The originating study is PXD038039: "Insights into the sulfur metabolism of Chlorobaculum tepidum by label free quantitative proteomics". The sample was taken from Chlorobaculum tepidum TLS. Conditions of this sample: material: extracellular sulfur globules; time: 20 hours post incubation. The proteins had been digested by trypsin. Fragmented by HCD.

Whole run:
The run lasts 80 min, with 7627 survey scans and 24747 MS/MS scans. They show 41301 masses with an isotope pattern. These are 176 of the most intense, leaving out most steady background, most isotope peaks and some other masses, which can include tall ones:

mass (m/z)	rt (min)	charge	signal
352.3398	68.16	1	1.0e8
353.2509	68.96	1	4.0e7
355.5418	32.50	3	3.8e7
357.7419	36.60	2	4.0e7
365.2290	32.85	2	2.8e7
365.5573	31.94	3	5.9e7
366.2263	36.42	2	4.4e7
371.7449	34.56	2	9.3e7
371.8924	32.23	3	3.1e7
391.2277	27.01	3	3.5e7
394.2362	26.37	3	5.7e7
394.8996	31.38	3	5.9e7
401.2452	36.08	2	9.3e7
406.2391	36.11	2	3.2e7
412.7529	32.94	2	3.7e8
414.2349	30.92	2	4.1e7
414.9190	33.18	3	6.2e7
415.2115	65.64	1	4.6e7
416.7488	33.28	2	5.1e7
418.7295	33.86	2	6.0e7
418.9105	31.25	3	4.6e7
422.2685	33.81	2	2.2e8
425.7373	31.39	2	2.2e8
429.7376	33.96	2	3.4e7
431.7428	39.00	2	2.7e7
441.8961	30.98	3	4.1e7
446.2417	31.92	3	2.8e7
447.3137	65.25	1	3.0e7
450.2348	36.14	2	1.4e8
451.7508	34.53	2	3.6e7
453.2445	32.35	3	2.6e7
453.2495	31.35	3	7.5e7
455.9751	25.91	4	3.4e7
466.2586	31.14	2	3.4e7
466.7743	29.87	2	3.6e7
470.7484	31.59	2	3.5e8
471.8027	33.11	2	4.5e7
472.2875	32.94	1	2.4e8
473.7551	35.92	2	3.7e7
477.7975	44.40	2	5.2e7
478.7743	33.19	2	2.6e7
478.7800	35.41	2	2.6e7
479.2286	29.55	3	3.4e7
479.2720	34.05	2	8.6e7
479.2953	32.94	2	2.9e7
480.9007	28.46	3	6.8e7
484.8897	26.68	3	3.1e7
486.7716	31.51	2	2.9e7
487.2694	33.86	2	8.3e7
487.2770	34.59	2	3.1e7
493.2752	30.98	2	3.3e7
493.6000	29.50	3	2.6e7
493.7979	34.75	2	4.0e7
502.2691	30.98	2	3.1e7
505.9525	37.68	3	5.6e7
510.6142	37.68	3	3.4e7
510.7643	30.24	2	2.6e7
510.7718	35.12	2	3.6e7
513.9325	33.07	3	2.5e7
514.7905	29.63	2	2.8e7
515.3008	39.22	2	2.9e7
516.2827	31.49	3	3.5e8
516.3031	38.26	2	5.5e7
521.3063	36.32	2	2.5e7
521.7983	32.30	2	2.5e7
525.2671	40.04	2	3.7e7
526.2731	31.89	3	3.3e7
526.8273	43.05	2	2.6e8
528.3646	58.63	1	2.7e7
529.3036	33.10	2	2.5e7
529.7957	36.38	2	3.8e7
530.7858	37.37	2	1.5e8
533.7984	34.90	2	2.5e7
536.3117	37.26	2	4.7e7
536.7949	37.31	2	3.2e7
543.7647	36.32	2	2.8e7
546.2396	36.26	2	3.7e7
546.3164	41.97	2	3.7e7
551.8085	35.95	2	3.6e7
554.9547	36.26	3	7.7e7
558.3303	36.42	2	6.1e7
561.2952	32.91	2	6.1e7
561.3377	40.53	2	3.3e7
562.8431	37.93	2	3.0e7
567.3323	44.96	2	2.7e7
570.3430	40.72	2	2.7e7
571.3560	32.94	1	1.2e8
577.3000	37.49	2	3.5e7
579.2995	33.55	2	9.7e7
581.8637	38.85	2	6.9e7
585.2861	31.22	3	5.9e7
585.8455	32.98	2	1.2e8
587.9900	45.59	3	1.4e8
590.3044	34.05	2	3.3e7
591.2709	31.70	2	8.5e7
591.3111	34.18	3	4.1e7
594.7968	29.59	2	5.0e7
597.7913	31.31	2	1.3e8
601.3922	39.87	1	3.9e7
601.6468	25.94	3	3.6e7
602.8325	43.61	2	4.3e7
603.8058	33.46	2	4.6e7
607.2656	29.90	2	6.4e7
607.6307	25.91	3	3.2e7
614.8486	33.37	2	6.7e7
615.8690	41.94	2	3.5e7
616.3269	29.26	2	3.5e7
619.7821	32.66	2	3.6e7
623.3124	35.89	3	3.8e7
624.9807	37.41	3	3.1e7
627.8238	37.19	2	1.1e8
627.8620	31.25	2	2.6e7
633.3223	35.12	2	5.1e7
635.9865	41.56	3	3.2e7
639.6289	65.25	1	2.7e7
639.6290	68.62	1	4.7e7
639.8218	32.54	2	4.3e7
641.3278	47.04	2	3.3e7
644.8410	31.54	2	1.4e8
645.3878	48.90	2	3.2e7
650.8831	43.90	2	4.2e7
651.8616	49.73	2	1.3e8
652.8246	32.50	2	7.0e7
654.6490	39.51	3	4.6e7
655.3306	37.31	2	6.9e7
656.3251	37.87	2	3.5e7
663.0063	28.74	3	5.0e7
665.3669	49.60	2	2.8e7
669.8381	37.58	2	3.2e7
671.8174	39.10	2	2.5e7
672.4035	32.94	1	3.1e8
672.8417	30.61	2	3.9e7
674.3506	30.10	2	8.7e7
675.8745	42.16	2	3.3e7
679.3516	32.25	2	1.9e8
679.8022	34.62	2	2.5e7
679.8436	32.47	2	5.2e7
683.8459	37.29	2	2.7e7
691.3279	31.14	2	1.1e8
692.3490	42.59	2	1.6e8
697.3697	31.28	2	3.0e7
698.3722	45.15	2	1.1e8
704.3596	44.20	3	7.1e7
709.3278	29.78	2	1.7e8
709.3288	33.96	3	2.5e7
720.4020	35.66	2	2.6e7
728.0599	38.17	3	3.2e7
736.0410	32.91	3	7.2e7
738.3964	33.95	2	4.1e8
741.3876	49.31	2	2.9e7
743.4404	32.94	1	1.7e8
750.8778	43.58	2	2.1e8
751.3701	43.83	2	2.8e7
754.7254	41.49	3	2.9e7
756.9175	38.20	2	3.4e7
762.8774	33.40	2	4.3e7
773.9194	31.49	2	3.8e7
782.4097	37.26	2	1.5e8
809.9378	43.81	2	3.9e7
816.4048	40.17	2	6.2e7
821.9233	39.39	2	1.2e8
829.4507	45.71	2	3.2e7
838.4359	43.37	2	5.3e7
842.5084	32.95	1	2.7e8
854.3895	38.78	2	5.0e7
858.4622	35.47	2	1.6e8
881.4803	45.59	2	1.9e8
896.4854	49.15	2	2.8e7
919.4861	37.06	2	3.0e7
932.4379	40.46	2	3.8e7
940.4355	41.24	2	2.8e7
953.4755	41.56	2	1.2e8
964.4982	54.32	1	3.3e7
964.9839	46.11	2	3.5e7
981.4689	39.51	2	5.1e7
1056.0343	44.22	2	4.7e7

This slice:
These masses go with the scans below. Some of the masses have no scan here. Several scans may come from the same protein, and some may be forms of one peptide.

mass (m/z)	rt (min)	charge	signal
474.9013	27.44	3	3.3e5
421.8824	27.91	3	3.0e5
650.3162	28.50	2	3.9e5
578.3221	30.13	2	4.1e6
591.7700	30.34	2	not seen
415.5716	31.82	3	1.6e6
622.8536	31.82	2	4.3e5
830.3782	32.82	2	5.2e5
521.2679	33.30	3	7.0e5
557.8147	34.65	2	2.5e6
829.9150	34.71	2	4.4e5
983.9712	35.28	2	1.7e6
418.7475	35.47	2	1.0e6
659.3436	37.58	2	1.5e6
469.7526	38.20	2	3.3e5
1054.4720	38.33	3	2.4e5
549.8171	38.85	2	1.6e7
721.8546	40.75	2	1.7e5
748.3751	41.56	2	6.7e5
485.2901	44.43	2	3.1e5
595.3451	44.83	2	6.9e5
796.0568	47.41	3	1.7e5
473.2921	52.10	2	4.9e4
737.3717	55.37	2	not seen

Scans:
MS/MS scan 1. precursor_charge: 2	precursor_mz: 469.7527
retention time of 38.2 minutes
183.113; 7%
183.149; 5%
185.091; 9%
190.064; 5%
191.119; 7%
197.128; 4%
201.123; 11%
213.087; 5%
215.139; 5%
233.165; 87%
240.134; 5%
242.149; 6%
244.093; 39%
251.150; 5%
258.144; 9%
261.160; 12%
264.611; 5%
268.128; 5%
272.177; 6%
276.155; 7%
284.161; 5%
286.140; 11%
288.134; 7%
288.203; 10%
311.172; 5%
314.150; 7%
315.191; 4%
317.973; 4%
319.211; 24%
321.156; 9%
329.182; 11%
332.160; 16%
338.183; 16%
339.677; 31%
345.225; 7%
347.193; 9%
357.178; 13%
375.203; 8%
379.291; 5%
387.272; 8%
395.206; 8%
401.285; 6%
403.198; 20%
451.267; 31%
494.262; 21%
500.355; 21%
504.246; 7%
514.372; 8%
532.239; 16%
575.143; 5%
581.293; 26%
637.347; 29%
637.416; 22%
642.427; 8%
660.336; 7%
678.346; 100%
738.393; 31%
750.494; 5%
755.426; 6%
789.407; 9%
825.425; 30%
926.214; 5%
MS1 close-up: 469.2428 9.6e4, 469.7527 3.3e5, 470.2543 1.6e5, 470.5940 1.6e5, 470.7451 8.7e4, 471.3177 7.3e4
Sequences that fit:
1. FLPSFAEK (99%)
Protein: Divinyl chlorophyllide a 8-vinyl-reductase, chloroplastic (CT1063, Q8KDI7)
Identified fragments:
233.165	a2
258.144	y2-H2O
261.160	b2
276.155	y2
314.150	int(PSF-H2O)
329.182	y3-H2O
332.160	int(PSF)
339.677	y6++
347.193	y3
403.198	int(PSFA)
494.262	y4
532.239	int(PSFAE)
581.293	y5
660.336	y6-H2O
678.346	y6

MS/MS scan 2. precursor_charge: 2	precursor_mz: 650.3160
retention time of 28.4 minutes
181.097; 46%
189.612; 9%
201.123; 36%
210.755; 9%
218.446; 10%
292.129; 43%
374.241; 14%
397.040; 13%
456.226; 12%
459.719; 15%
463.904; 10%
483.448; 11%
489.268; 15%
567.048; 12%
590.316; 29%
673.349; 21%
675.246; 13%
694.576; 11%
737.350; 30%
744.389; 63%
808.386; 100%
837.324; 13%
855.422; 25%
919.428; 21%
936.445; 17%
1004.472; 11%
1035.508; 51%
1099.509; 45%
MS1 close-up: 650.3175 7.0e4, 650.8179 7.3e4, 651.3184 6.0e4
Sequences that fit:
1. SIYQAM(+15.99)TDQVK (99%)
Protein: Maltokinase (treS, Q8KAR7)
Identified fragments:
201.123	b2
292.129	int(YQ)
374.241	y3
459.719	y8-H2O++
489.268	y4
590.316	y5
673.349	y6-CH4SO
737.350	y6
744.389	y7-CH4SO
808.386	y7
919.428	y8-NH3
936.445	y8
1035.508	y9-CH4SO
1099.509	y9

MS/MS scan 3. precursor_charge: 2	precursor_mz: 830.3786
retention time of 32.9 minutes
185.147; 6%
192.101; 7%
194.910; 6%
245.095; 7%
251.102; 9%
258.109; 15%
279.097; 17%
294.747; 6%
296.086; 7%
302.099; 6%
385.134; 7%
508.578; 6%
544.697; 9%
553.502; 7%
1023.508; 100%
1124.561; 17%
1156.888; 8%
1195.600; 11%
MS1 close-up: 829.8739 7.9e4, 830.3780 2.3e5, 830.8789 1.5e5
Sequences that fit:
1. YDADATPSYGTETLR (90%)
Protein: Divinyl chlorophyllide a 8-vinyl-reductase, chloroplastic (CT1063, Q8KDI7)
Identified fragments:
251.102	a2
258.109	int(ADA)
279.097	b2
302.099	int(DAD)
1023.508	y9
1124.561	y10
1195.600	y11

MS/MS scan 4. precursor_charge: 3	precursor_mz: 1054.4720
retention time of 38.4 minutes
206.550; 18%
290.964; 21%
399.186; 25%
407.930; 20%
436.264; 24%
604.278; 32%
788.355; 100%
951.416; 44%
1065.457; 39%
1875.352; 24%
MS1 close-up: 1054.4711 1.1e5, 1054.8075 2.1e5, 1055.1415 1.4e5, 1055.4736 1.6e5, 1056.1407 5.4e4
Sequences that fit:
1. VTDTVPVAGM(+15.99)ENTAFAM(+15.99)TEVNYPSGENER (60%)
Protein: Maltokinase (treS, Q8KAR7), if the peptide is right
Identified fragments:
399.186	b4-H2O
604.278	y5
788.355	y7
951.416	y8
1065.457	y9

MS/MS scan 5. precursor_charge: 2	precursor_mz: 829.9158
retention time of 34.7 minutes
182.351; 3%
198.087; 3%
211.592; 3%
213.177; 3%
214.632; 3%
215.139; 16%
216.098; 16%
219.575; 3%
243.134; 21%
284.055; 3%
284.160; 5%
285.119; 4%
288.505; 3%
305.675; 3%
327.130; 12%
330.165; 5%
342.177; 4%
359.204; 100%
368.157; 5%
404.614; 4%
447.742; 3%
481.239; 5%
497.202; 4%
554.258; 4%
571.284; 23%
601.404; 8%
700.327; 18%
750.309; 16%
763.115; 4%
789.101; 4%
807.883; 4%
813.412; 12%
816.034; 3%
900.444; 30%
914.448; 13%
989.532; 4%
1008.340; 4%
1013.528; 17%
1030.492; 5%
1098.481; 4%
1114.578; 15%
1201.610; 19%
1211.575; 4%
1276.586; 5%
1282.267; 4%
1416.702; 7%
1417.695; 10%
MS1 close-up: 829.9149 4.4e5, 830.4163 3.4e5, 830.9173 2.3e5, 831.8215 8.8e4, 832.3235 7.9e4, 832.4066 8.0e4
Sequences that fit:
1. IESQSTLSIEPDPSR (99%)
Protein: Lipoprotein (CT1770, Q8KBL6)
Identified fragments:
198.087	int(SQ-H2O)
215.139	a2
216.098	int(SQ)
243.134	b2
330.165	b3
342.177	y3-NH3
359.204	y3
554.258	y5-NH3
571.284	y5
700.327	y6
813.412	y7
900.444	y8
1013.528	y9
1114.578	y10
1201.610	y11
1416.702	y13
1417.695	y13 iso1

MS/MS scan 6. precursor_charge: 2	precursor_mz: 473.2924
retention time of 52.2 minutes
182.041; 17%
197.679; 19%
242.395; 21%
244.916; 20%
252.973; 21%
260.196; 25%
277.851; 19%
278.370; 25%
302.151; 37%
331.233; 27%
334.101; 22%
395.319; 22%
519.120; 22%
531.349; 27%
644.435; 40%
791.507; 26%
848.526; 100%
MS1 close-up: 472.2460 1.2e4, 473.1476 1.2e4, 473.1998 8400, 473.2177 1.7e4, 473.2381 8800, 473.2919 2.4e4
Sequences that fit:
1. PGFLSLALK (99%)
Protein: Uncharacterized protein (CT0912, Q8KDY2)
Identified fragments:
260.196	y2
302.151	b3
331.233	y3
531.349	y5
644.435	y6
791.507	y7
848.526	y8

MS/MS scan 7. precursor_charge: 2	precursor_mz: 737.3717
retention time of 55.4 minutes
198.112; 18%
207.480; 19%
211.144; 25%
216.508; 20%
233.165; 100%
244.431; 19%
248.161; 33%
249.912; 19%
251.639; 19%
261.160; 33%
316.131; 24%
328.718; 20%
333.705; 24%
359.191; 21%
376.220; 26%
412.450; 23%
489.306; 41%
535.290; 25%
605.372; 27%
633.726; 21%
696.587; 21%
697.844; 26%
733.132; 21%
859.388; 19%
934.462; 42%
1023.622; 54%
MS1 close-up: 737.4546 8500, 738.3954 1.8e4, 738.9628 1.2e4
Sequences that fit: no reliable match

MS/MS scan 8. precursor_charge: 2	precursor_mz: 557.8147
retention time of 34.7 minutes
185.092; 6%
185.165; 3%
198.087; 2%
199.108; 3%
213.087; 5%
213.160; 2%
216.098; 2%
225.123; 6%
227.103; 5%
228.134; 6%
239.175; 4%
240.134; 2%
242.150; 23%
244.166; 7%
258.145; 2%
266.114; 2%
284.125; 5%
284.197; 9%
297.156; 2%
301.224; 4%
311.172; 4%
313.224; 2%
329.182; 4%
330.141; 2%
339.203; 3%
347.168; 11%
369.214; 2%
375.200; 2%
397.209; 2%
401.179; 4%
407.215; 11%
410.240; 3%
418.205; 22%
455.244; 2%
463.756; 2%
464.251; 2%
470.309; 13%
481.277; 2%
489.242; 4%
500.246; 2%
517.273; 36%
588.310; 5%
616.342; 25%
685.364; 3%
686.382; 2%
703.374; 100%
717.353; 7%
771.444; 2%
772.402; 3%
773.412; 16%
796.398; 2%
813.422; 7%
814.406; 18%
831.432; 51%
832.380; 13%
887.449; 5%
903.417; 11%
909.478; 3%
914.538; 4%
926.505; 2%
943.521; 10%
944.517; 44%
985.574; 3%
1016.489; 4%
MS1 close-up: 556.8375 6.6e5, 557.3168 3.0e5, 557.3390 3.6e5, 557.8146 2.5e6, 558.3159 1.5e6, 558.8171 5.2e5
Sequences that fit:
1. AVLQSVVAGDR (99%)
Protein: Uncharacterized protein (CT0912, Q8KDY2)
Identified fragments:
185.165	int(VL-CO)
198.087	int(QS-H2O)
213.160	int(VL)
216.098	int(QS)
228.134	int(VAG)
242.150	int(LQ)
284.197	b3
311.172	int(LQS-H2O)
329.182	int(LQS)
330.141	y3-NH3
347.168	y3
401.179	y4-NH3
407.215	y8-H2O++
418.205	y4
463.756	y9-H2O++
464.251	y9-NH3++
481.277	b5-H2O
500.246	y5-NH3
517.273	y5
616.342	y6
685.364	y7-H2O
703.374	y7
813.422	y8-H2O
814.406	y8-NH3
831.432	y8
926.505	y9-H2O
944.517	y9

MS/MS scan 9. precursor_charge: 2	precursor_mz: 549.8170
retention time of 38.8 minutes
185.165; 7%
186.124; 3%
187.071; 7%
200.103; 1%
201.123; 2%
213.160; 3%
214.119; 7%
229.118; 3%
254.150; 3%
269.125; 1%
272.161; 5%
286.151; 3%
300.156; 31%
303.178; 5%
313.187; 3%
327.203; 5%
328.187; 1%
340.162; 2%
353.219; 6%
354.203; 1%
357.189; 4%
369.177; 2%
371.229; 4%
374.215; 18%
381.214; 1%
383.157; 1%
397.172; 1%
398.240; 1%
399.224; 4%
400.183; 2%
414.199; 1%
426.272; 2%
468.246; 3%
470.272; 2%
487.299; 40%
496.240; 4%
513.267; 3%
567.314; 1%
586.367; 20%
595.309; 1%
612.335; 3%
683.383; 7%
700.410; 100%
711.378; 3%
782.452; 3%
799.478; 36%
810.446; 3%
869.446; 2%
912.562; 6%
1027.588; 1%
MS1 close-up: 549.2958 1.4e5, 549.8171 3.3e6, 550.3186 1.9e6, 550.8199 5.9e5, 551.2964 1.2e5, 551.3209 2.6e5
Sequences that fit:
1. ADLVNVIAQR (99%)
Protein: DNA-binding protein HU-alpha, putative (CT0295, Q8KFM7)
Identified fragments:
185.165	int(LV-CO)
186.124	int(VN-CO)
187.071	b2
200.103	int(AQ)
201.123	int(DL-CO)
213.160	int(LV)
214.119	int(VN)
229.118	int(DL)
272.161	a3
286.151	y2-NH3
300.156	b3
303.178	y2
313.187	int(VNV)
327.203	int(LVN)
328.187	int(DLV)
357.189	y3-NH3
371.229	a4
374.215	y3
381.214	b4-H2O
398.240	int(NVIA)
399.224	b4
426.272	int(LVNV)
470.272	y4-NH3
487.299	y4
496.240	b5-NH3
513.267	b5
586.367	y5
595.309	b6-NH3
612.335	b6
683.383	y6-NH3
700.410	y6
782.452	y7-NH3
799.478	y7
912.562	y8
1027.588	y9

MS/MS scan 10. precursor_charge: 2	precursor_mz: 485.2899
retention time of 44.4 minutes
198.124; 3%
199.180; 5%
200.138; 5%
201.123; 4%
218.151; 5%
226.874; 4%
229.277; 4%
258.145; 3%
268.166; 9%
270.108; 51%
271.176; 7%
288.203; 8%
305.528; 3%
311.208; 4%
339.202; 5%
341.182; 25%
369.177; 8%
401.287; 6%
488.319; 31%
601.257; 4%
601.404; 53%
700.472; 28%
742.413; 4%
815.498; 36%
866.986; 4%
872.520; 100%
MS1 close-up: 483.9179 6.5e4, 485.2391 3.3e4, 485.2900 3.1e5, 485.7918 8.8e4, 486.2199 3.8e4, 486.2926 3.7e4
Sequences that fit:
1. PGDVLSILR (99%)
Protein: Heterodisulfide reductase, putative (CT0868, Q8KE24)
Identified fragments:
201.123	int(LS)
270.108	b3
271.176	y2-NH3
288.203	y2
341.182	a4
369.177	b4
401.287	y3
488.319	y4
601.404	y5
700.472	y6
815.498	y7
872.520	y8

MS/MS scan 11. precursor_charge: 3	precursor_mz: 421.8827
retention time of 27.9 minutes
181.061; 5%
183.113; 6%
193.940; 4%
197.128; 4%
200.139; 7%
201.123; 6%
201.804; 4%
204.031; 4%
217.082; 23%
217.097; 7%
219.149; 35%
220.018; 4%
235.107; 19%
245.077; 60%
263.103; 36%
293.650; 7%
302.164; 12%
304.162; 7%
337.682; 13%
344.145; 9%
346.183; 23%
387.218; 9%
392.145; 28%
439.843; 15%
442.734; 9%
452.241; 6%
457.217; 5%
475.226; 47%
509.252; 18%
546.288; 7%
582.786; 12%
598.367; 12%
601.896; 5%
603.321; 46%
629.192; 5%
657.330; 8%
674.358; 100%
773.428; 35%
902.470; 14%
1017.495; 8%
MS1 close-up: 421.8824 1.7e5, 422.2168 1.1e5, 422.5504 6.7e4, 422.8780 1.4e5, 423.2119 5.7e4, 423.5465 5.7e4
Sequences that fit:
1. VFDEVAKENGR (99%)
Protein: 3-oxoacyl-[acyl-carrier-protein] reductase (fabG, Q8KAP0)
Identified fragments:
200.139	int(AK)
217.082	int(DE-CO)
219.149	a2
235.107	int(FD-CO)
245.077	int(DE)
263.103	int(FD)
293.650	y5-NH3++
302.164	y5++
337.682	y6++
344.145	int(DEV)
346.183	y3
387.218	y7++
392.145	int(FDE)
442.734	y8-H2O++
457.217	y4-H2O
475.226	y4
509.252	y9++
582.786	y10++
603.321	y5
657.330	y6-NH3
674.358	y6
773.428	y7
902.470	y8
1017.495	y9

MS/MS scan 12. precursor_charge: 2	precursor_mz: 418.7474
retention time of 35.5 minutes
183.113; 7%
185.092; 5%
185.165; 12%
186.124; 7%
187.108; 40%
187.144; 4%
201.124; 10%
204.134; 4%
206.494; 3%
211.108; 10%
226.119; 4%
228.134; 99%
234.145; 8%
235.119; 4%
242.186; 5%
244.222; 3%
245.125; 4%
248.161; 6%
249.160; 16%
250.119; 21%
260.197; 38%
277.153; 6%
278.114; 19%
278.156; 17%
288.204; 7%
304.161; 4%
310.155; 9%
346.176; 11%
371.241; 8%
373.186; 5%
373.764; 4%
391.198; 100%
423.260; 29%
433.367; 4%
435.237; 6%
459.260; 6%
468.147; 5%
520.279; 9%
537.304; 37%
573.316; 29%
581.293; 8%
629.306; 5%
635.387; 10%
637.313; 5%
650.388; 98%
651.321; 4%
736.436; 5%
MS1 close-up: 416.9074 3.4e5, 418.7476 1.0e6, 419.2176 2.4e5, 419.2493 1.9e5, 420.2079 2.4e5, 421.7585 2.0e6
Sequences that fit:
1. SVINYIK (95%)
Protein: 8-amino-7-oxononanoate synthase (bioF-1, Q8KB43)
Identified fragments:
187.108	b2
242.186	y2-H2O
260.197	y2
391.198	int(INY)
423.260	y3
520.279	y4-NH3
537.304	y4
650.388	y5

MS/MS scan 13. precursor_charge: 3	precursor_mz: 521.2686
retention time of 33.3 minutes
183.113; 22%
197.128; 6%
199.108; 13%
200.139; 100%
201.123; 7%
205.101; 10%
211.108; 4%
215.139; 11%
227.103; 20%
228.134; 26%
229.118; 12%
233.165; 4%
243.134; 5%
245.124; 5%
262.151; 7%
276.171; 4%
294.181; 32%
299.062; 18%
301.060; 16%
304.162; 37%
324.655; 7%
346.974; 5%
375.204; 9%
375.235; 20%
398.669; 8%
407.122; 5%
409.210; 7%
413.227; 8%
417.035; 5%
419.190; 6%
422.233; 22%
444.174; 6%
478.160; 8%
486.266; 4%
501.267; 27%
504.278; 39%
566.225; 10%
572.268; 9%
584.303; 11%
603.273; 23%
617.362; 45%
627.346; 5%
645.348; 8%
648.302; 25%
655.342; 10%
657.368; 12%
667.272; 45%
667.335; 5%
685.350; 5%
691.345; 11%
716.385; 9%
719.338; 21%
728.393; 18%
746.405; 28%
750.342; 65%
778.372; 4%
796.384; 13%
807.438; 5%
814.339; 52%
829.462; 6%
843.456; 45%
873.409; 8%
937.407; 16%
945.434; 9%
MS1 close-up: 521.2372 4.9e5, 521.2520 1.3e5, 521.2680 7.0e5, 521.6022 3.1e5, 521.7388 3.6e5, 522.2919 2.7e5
Sequences that fit:
1. KIDSGM(+15.99)APEIEISR (99%)
Protein: Maltokinase (treS, Q8KAR7)
Identified fragments:
245.124	y2-NH3
262.151	y2
324.655	b6++
375.235	y3
407.122	int(DSGM(+15.99))
413.227	y7-H2O++
422.233	y7++
486.266	y4-H2O
501.267	b5
504.278	y4
584.303	b6-CH4SO
617.362	y5
648.302	b6
655.342	b7-CH4SO
691.345	a7
719.338	b7
728.393	y6-H2O
746.405	y6
843.456	y7
945.434	b9
Probably mixed in: NLFTM(+15.99)DER (2+), giving b2 228.134, y2 304.162, b3 375.204, y3 419.190, y4 566.225, y5 667.272, y6 814.339

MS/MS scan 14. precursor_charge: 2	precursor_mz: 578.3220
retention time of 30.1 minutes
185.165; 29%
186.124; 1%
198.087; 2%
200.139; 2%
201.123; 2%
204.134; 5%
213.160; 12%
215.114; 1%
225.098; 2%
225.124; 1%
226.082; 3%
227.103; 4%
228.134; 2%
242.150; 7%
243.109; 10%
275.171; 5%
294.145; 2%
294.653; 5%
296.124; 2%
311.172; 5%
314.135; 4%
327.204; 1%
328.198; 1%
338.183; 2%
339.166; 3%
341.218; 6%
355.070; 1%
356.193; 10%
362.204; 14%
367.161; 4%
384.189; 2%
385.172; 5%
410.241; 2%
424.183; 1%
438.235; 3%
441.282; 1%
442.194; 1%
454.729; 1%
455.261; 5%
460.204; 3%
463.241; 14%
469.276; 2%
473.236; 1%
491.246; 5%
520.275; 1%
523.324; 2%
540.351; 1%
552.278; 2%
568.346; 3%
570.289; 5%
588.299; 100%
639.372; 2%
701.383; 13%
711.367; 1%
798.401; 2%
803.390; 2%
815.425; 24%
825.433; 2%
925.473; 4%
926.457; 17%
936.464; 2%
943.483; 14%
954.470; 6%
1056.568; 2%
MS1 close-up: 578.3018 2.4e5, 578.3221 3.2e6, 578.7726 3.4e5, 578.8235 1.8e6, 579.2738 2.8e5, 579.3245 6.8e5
Sequences that fit:
1. VLQNIPESAGK (99%)
Protein: 8-amino-7-oxononanoate synthase (bioF-1, Q8KB43)
Identified fragments:
185.165	a2
186.124	y2-H2O
200.139	int(NI-CO)
204.134	y2
213.160	b2
215.114	int(QN-CO)
227.103	int(PE)
228.134	int(NI)
242.150	int(LQ)
243.109	int(QN)
275.171	y3
294.653	y6++
296.124	int(PES-H2O)
314.135	int(PES)
341.218	b3
356.193	int(LQN)
362.204	y4
385.172	int(PESA)
438.235	b4-NH3
442.194	int(PESAG)
455.261	b4
463.241	y9-H2O++
469.276	int(LQNI)
473.236	y5-H2O
491.246	y5
520.275	y10-NH3++
540.351	a5
568.346	b5
570.289	y6-H2O
588.299	y6
701.383	y7
798.401	y8-NH3
815.425	y8
925.473	y9-H2O
926.457	y9-NH3
943.483	y9
1056.568	y10

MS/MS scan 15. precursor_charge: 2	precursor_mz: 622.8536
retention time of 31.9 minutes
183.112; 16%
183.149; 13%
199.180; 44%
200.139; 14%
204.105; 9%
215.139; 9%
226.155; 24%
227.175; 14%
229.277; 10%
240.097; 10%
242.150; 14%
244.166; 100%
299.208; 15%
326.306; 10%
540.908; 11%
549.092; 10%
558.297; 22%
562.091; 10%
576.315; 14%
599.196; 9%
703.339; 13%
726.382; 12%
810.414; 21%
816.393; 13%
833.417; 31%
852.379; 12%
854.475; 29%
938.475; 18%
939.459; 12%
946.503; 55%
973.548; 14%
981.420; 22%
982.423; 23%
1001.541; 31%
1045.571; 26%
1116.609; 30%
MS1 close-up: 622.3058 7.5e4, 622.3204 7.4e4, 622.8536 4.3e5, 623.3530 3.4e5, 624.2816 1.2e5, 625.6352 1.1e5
Sequences that fit:
1. KAVIQENAFPK (99%)
Protein: Heterodisulfide reductase, putative (CT0868, Q8KE24)
Identified fragments:
183.112	b2-NH3
200.139	b2
226.155	y2-H2O
242.150	int(IQ)
244.166	y2
299.208	b3
576.315	y5
816.393	y7-NH3
833.417	y7
854.475	b8
946.503	y8
973.548	a9
1001.541	b9
1045.571	y9
1116.609	y10

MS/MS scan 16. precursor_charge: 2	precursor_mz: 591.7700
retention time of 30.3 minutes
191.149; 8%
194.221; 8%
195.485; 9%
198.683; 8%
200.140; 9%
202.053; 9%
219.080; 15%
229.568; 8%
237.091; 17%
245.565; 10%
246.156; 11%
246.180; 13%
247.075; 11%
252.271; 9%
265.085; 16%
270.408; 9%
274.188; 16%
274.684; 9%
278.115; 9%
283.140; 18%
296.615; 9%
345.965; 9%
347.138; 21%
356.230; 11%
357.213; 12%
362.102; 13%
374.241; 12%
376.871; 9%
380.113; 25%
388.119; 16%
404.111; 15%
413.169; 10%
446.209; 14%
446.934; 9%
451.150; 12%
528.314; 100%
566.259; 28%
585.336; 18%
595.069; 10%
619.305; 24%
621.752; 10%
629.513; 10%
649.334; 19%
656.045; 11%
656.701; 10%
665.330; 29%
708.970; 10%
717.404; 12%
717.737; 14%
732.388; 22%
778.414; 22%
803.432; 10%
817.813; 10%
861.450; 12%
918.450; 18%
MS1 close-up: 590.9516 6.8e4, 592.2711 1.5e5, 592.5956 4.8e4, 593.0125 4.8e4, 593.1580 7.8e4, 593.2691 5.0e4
Sequences that fit:
1. M(+31.99)TDALSEEVR (90%)
Protein: 3-oxoacyl-[acyl-carrier-protein] reductase (fabG, Q8KAP0)
Identified fragments:
237.091	a2
247.075	b2-H2O
265.085	b2
274.188	y2
362.102	b3-H2O
380.113	b3
451.150	b4
619.305	y5
732.388	y6
803.432	y7
918.450	y8

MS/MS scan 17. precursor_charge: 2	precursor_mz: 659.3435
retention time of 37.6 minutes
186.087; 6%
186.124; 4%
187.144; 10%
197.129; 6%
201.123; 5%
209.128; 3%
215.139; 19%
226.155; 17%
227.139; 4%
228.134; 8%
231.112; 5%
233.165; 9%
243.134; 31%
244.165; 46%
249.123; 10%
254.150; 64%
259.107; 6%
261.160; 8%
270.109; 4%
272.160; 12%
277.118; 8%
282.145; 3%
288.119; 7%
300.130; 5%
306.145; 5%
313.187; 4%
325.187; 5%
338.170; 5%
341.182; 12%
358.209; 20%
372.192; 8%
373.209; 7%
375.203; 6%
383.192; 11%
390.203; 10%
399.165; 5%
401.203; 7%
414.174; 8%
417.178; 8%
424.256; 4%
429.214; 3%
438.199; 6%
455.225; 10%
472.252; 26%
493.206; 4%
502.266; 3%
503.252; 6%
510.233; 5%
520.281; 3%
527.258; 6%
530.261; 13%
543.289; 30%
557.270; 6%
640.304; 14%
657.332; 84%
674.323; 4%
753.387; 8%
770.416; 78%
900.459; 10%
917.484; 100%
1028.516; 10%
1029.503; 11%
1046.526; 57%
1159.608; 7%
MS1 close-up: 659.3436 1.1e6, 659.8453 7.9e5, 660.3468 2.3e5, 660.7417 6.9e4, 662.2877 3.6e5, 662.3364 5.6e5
Sequences that fit:
1. GTIEFLNANNPK (99%)
Protein: Maltokinase (treS, Q8KAR7)
Identified fragments:
186.087	int(NA)
187.144	int(TI-CO)
197.129	int(TI-H2O)
215.139	int(TI)
226.155	y2-H2O
227.139	y2-NH3
228.134	int(LN)
233.165	int(FL-CO)
243.134	int(IE)
244.165	y2
249.123	int(EF-CO)
254.150	b3-H2O
259.107	int(EF-H2O)
261.160	int(FL)
272.160	b3
277.118	int(EF)
300.130	int(NAN)
341.182	y3-NH3
358.209	y3
372.192	int(IEF-H2O)
373.209	a4
375.203	int(FLN)
383.192	b4-H2O
390.203	int(IEF)
401.203	b4
414.174	int(NANN)
455.225	y4-NH3
472.252	y4
530.261	b5-H2O
543.289	y5
640.304	y6-NH3
657.332	y6
753.387	y7-NH3
770.416	y7
900.459	y8-NH3
917.484	y8
1028.516	y9-H2O
1029.503	y9-NH3
1046.526	y9
1159.608	y10

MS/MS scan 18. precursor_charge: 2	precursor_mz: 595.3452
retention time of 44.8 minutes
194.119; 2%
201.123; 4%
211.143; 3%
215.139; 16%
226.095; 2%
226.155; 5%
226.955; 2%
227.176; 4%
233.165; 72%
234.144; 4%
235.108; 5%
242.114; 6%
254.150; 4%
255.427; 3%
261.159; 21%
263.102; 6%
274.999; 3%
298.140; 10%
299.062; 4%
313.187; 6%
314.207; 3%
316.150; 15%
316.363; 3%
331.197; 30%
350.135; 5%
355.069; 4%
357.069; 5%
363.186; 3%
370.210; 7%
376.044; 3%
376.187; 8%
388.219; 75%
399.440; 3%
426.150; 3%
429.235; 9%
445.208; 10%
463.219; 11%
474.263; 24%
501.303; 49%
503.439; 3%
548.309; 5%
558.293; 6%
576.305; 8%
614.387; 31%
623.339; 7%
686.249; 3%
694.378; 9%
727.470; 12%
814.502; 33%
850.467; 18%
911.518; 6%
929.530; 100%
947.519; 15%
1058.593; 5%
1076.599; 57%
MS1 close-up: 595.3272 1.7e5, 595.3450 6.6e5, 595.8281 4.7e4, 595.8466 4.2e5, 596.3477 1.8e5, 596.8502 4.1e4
Sequences that fit:
1. IFDSLIIGPSK (99%)
Protein: DUF2971 domain-containing protein (CT1589, Q8KC37)
Identified fragments:
201.123	int(SL)
227.176	int(LI)
233.165	a2
234.144	y2
235.108	int(FD-CO)
242.114	int(GPS)
261.159	b2
263.102	int(FD)
298.140	int(DSL-H2O)
313.187	y3-H2O
314.207	int(SLI)
316.150	int(DSL)
331.197	y3
350.135	int(FDS)
370.210	y4-H2O
376.187	b3
388.219	y4
429.235	int(DSLI)
445.208	b4-H2O
463.219	b4
501.303	y5
548.309	a5
558.293	b5-H2O
576.305	b5
614.387	y6
727.470	y7
814.502	y8
911.518	y9-H2O
929.530	y9
1058.593	y10-H2O
1076.599	y10

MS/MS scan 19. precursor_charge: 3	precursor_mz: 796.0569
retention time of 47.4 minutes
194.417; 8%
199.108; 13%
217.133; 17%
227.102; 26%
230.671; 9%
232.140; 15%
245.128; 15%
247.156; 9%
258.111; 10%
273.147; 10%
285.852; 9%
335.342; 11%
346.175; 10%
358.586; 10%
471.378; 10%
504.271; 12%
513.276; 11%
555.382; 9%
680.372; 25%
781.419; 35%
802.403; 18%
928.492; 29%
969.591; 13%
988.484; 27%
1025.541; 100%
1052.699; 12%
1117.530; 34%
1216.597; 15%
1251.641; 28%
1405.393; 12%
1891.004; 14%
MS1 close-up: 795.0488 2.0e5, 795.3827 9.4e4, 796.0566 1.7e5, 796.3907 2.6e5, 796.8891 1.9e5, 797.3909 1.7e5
Sequences that fit:
1. ALGSVDTDAAFSPEPFTTLYQR (60%)
Protein: Maltokinase (treS, Q8KAR7), if the peptide is right
Identified fragments:
199.108	int(PE-CO)
217.133	int(PF-CO)
227.102	int(PE)
245.128	int(PF)
258.111	int(DAA)
346.175	int(PFT)
504.271	y8-H2O++
513.276	y8++
680.372	y5
781.419	y6
928.492	y7
1025.541	y8
1117.530	b12-H2O
1251.641	y10

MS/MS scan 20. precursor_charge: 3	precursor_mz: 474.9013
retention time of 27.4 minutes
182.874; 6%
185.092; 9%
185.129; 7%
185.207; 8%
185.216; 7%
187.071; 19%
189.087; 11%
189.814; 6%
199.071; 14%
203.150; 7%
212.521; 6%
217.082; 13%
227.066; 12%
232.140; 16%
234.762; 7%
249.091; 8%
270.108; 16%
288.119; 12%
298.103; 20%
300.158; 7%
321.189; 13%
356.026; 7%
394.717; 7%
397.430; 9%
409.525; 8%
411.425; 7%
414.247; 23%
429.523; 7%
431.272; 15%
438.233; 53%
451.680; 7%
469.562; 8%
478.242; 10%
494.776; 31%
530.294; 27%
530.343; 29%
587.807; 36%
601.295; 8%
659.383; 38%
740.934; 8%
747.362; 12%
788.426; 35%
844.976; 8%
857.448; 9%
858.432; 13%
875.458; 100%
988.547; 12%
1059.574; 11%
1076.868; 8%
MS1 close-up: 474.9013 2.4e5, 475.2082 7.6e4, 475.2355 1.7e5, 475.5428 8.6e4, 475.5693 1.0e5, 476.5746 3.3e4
Sequences that fit:
1. M(+15.99)TDALSEEVRQK (99%)
Protein: 3-oxoacyl-[acyl-carrier-protein] reductase (fabG, Q8KAP0)
Identified fragments:
185.092	b2-CH4SO
185.129	int(AL)
187.071	int(DA)
189.087	int(TD-CO)
199.071	int(TD-H2O)
217.082	int(TD)
249.091	b2
270.108	int(TDA-H2O)
288.119	int(TDA)
321.189	y5-H2O++
394.717	y6++
414.247	y3-NH3
431.272	y3
438.233	y7++
494.776	y8++
530.294	y9++
530.343	y4
587.807	y10++
659.383	y5
788.426	y6
857.448	y7-H2O
858.432	y7-NH3
875.458	y7
988.547	y8
1059.574	y9

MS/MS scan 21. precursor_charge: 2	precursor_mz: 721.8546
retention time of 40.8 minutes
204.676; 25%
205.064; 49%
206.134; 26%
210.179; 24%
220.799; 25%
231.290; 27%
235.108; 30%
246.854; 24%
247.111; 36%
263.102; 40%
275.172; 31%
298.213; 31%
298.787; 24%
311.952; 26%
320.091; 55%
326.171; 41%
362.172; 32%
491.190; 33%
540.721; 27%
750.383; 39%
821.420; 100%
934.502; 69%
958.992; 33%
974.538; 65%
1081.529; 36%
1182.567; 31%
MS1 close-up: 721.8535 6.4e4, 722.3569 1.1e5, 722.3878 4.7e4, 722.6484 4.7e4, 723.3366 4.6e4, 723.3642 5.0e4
Sequences that fit: none found

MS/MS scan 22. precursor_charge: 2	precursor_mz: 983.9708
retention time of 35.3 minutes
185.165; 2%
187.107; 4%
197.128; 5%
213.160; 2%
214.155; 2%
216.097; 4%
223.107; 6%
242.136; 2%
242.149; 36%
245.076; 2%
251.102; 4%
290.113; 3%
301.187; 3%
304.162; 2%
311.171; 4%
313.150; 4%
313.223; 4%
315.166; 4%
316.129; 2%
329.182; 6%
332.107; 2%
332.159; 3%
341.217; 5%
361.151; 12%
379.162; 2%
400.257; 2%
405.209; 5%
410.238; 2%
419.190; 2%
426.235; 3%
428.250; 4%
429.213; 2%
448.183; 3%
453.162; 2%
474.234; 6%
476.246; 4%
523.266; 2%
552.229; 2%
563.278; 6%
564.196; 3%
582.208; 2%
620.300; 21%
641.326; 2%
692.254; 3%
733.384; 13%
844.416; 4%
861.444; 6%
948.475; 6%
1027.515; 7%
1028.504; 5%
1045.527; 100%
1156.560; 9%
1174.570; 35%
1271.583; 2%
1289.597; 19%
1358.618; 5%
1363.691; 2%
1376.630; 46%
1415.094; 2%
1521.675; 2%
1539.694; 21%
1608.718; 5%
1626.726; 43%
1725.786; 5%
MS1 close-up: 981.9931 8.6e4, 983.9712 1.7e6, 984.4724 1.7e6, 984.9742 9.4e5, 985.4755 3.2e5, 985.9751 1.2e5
Sequences that fit:
1. GAIVSYSDEPSQLGSATER (99%)
Protein: Lipoprotein (CT1770, Q8KBL6)
Identified fragments:
185.165	int(IV-CO)
187.107	int(VS)
213.160	int(IV)
214.155	a3
216.097	int(SQ)
223.107	int(SY-CO)
242.149	b3
245.076	int(DE)
251.102	int(SY)
304.162	y2
311.171	int(SQL-H2O)
313.150	int(PSQ)
313.223	a4
329.182	int(SQL)
332.107	int(SDE)
341.217	b4
400.257	a5
405.209	y3
410.238	b5-H2O
426.235	int(PSQL)
428.250	b5
453.162	int(SYSD)
476.246	y4
523.266	y10++
563.278	y5
620.300	y6
733.384	y7
844.416	y8-NH3
861.444	y8
948.475	y9
1027.515	y10-H2O
1028.504	y10-NH3
1045.527	y10
1156.560	y11-H2O
1174.570	y11
1271.583	y12-H2O
1289.597	y12
1358.618	y13-H2O
1376.630	y13
1521.675	y14-H2O
1539.694	y14
1608.718	y15-H2O
1626.726	y15
1725.786	y16

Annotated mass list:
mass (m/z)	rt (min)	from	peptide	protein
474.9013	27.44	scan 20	M(+15.99)TDALSEEVRQK	fabG
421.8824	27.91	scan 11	VFDEVAKENGR	fabG
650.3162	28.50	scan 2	SIYQAM(+15.99)TDQVK	treS
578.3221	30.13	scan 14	VLQNIPESAGK	bioF-1
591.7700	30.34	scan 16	M(+31.99)TDALSEEVR	fabG
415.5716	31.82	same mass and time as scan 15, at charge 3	KAVIQENAFPK	Heterodisulfide reductase, putative (Q8KE24)
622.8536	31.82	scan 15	KAVIQENAFPK	Heterodisulfide reductase, putative (Q8KE24)
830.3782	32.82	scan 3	YDADATPSYGTETLR	Divinyl chlorophyllide a 8-vinyl-reductase, chloroplastic (Q8KDI7)
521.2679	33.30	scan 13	KIDSGM(+15.99)APEIEISR	treS
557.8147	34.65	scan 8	AVLQSVVAGDR	Uncharacterized protein (Q8KDY2)
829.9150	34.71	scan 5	IESQSTLSIEPDPSR	Lipoprotein (Q8KBL6)
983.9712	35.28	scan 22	GAIVSYSDEPSQLGSATER	Lipoprotein (Q8KBL6)
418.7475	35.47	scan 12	SVINYIK	bioF-1
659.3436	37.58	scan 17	GTIEFLNANNPK	treS
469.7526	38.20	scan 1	FLPSFAEK	Divinyl chlorophyllide a 8-vinyl-reductase, chloroplastic (Q8KDI7)
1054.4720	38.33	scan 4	VTDTVPVAGM(+15.99)ENTAFAM(+15.99)TEVNYPSGENER (uncertain)	treS, if the peptide is right
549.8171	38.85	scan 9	ADLVNVIAQR	DNA-binding protein HU-alpha, putative (Q8KFM7)
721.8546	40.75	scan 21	no label	-
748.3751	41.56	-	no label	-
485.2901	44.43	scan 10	PGDVLSILR	Heterodisulfide reductase, putative (Q8KE24)
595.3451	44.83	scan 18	IFDSLIIGPSK	DUF2971 domain-containing protein (Q8KC37)
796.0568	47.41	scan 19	ALGSVDTDAAFSPEPFTTLYQR (uncertain)	treS, if the peptide is right
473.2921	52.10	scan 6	PGFLSLALK	Uncharacterized protein (Q8KDY2)
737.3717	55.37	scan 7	no label	-

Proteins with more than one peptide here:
- Scans 1 and 3: 2 peptides of Divinyl chlorophyllide a 8-vinyl-reductase, chloroplastic (CT1063, Q8KDI7). These scans cover residues 276-283 and 308-322 of its 344 residues.
- Scans 2, 13 and 17: 3 peptides of Maltokinase (treS, Q8KAR7). These scans cover residues 471-482, 756-769 and 901-911 of its 1108 residues. Scans 4 and 19 may belong here too.
- Scans 5 and 22: 2 peptides of Lipoprotein (CT1770, Q8KBL6). These scans cover residues 65-79 and 86-104 of its 169 residues.
- Scans 6 and 8: 2 peptides of Uncharacterized protein (CT0912, Q8KDY2). These scans cover residues 70-78 and 162-172 of its 320 residues.
- Scans 10 and 15: 2 peptides of Heterodisulfide reductase, putative (CT0868, Q8KE24). These scans cover residues 88-107 of its 391 residues.
- Scans 11, 16 and 20: 3 peptides of 3-oxoacyl-[acyl-carrier-protein] reductase (fabG, Q8KAP0). These scans cover residues 71-81 and 190-201 of its 245 residues.
- Scans 12 and 14: 2 peptides of 8-amino-7-oxononanoate synthase (bioF-1, Q8KB43). These scans cover residues 182-192 and 274-280 of its 412 residues.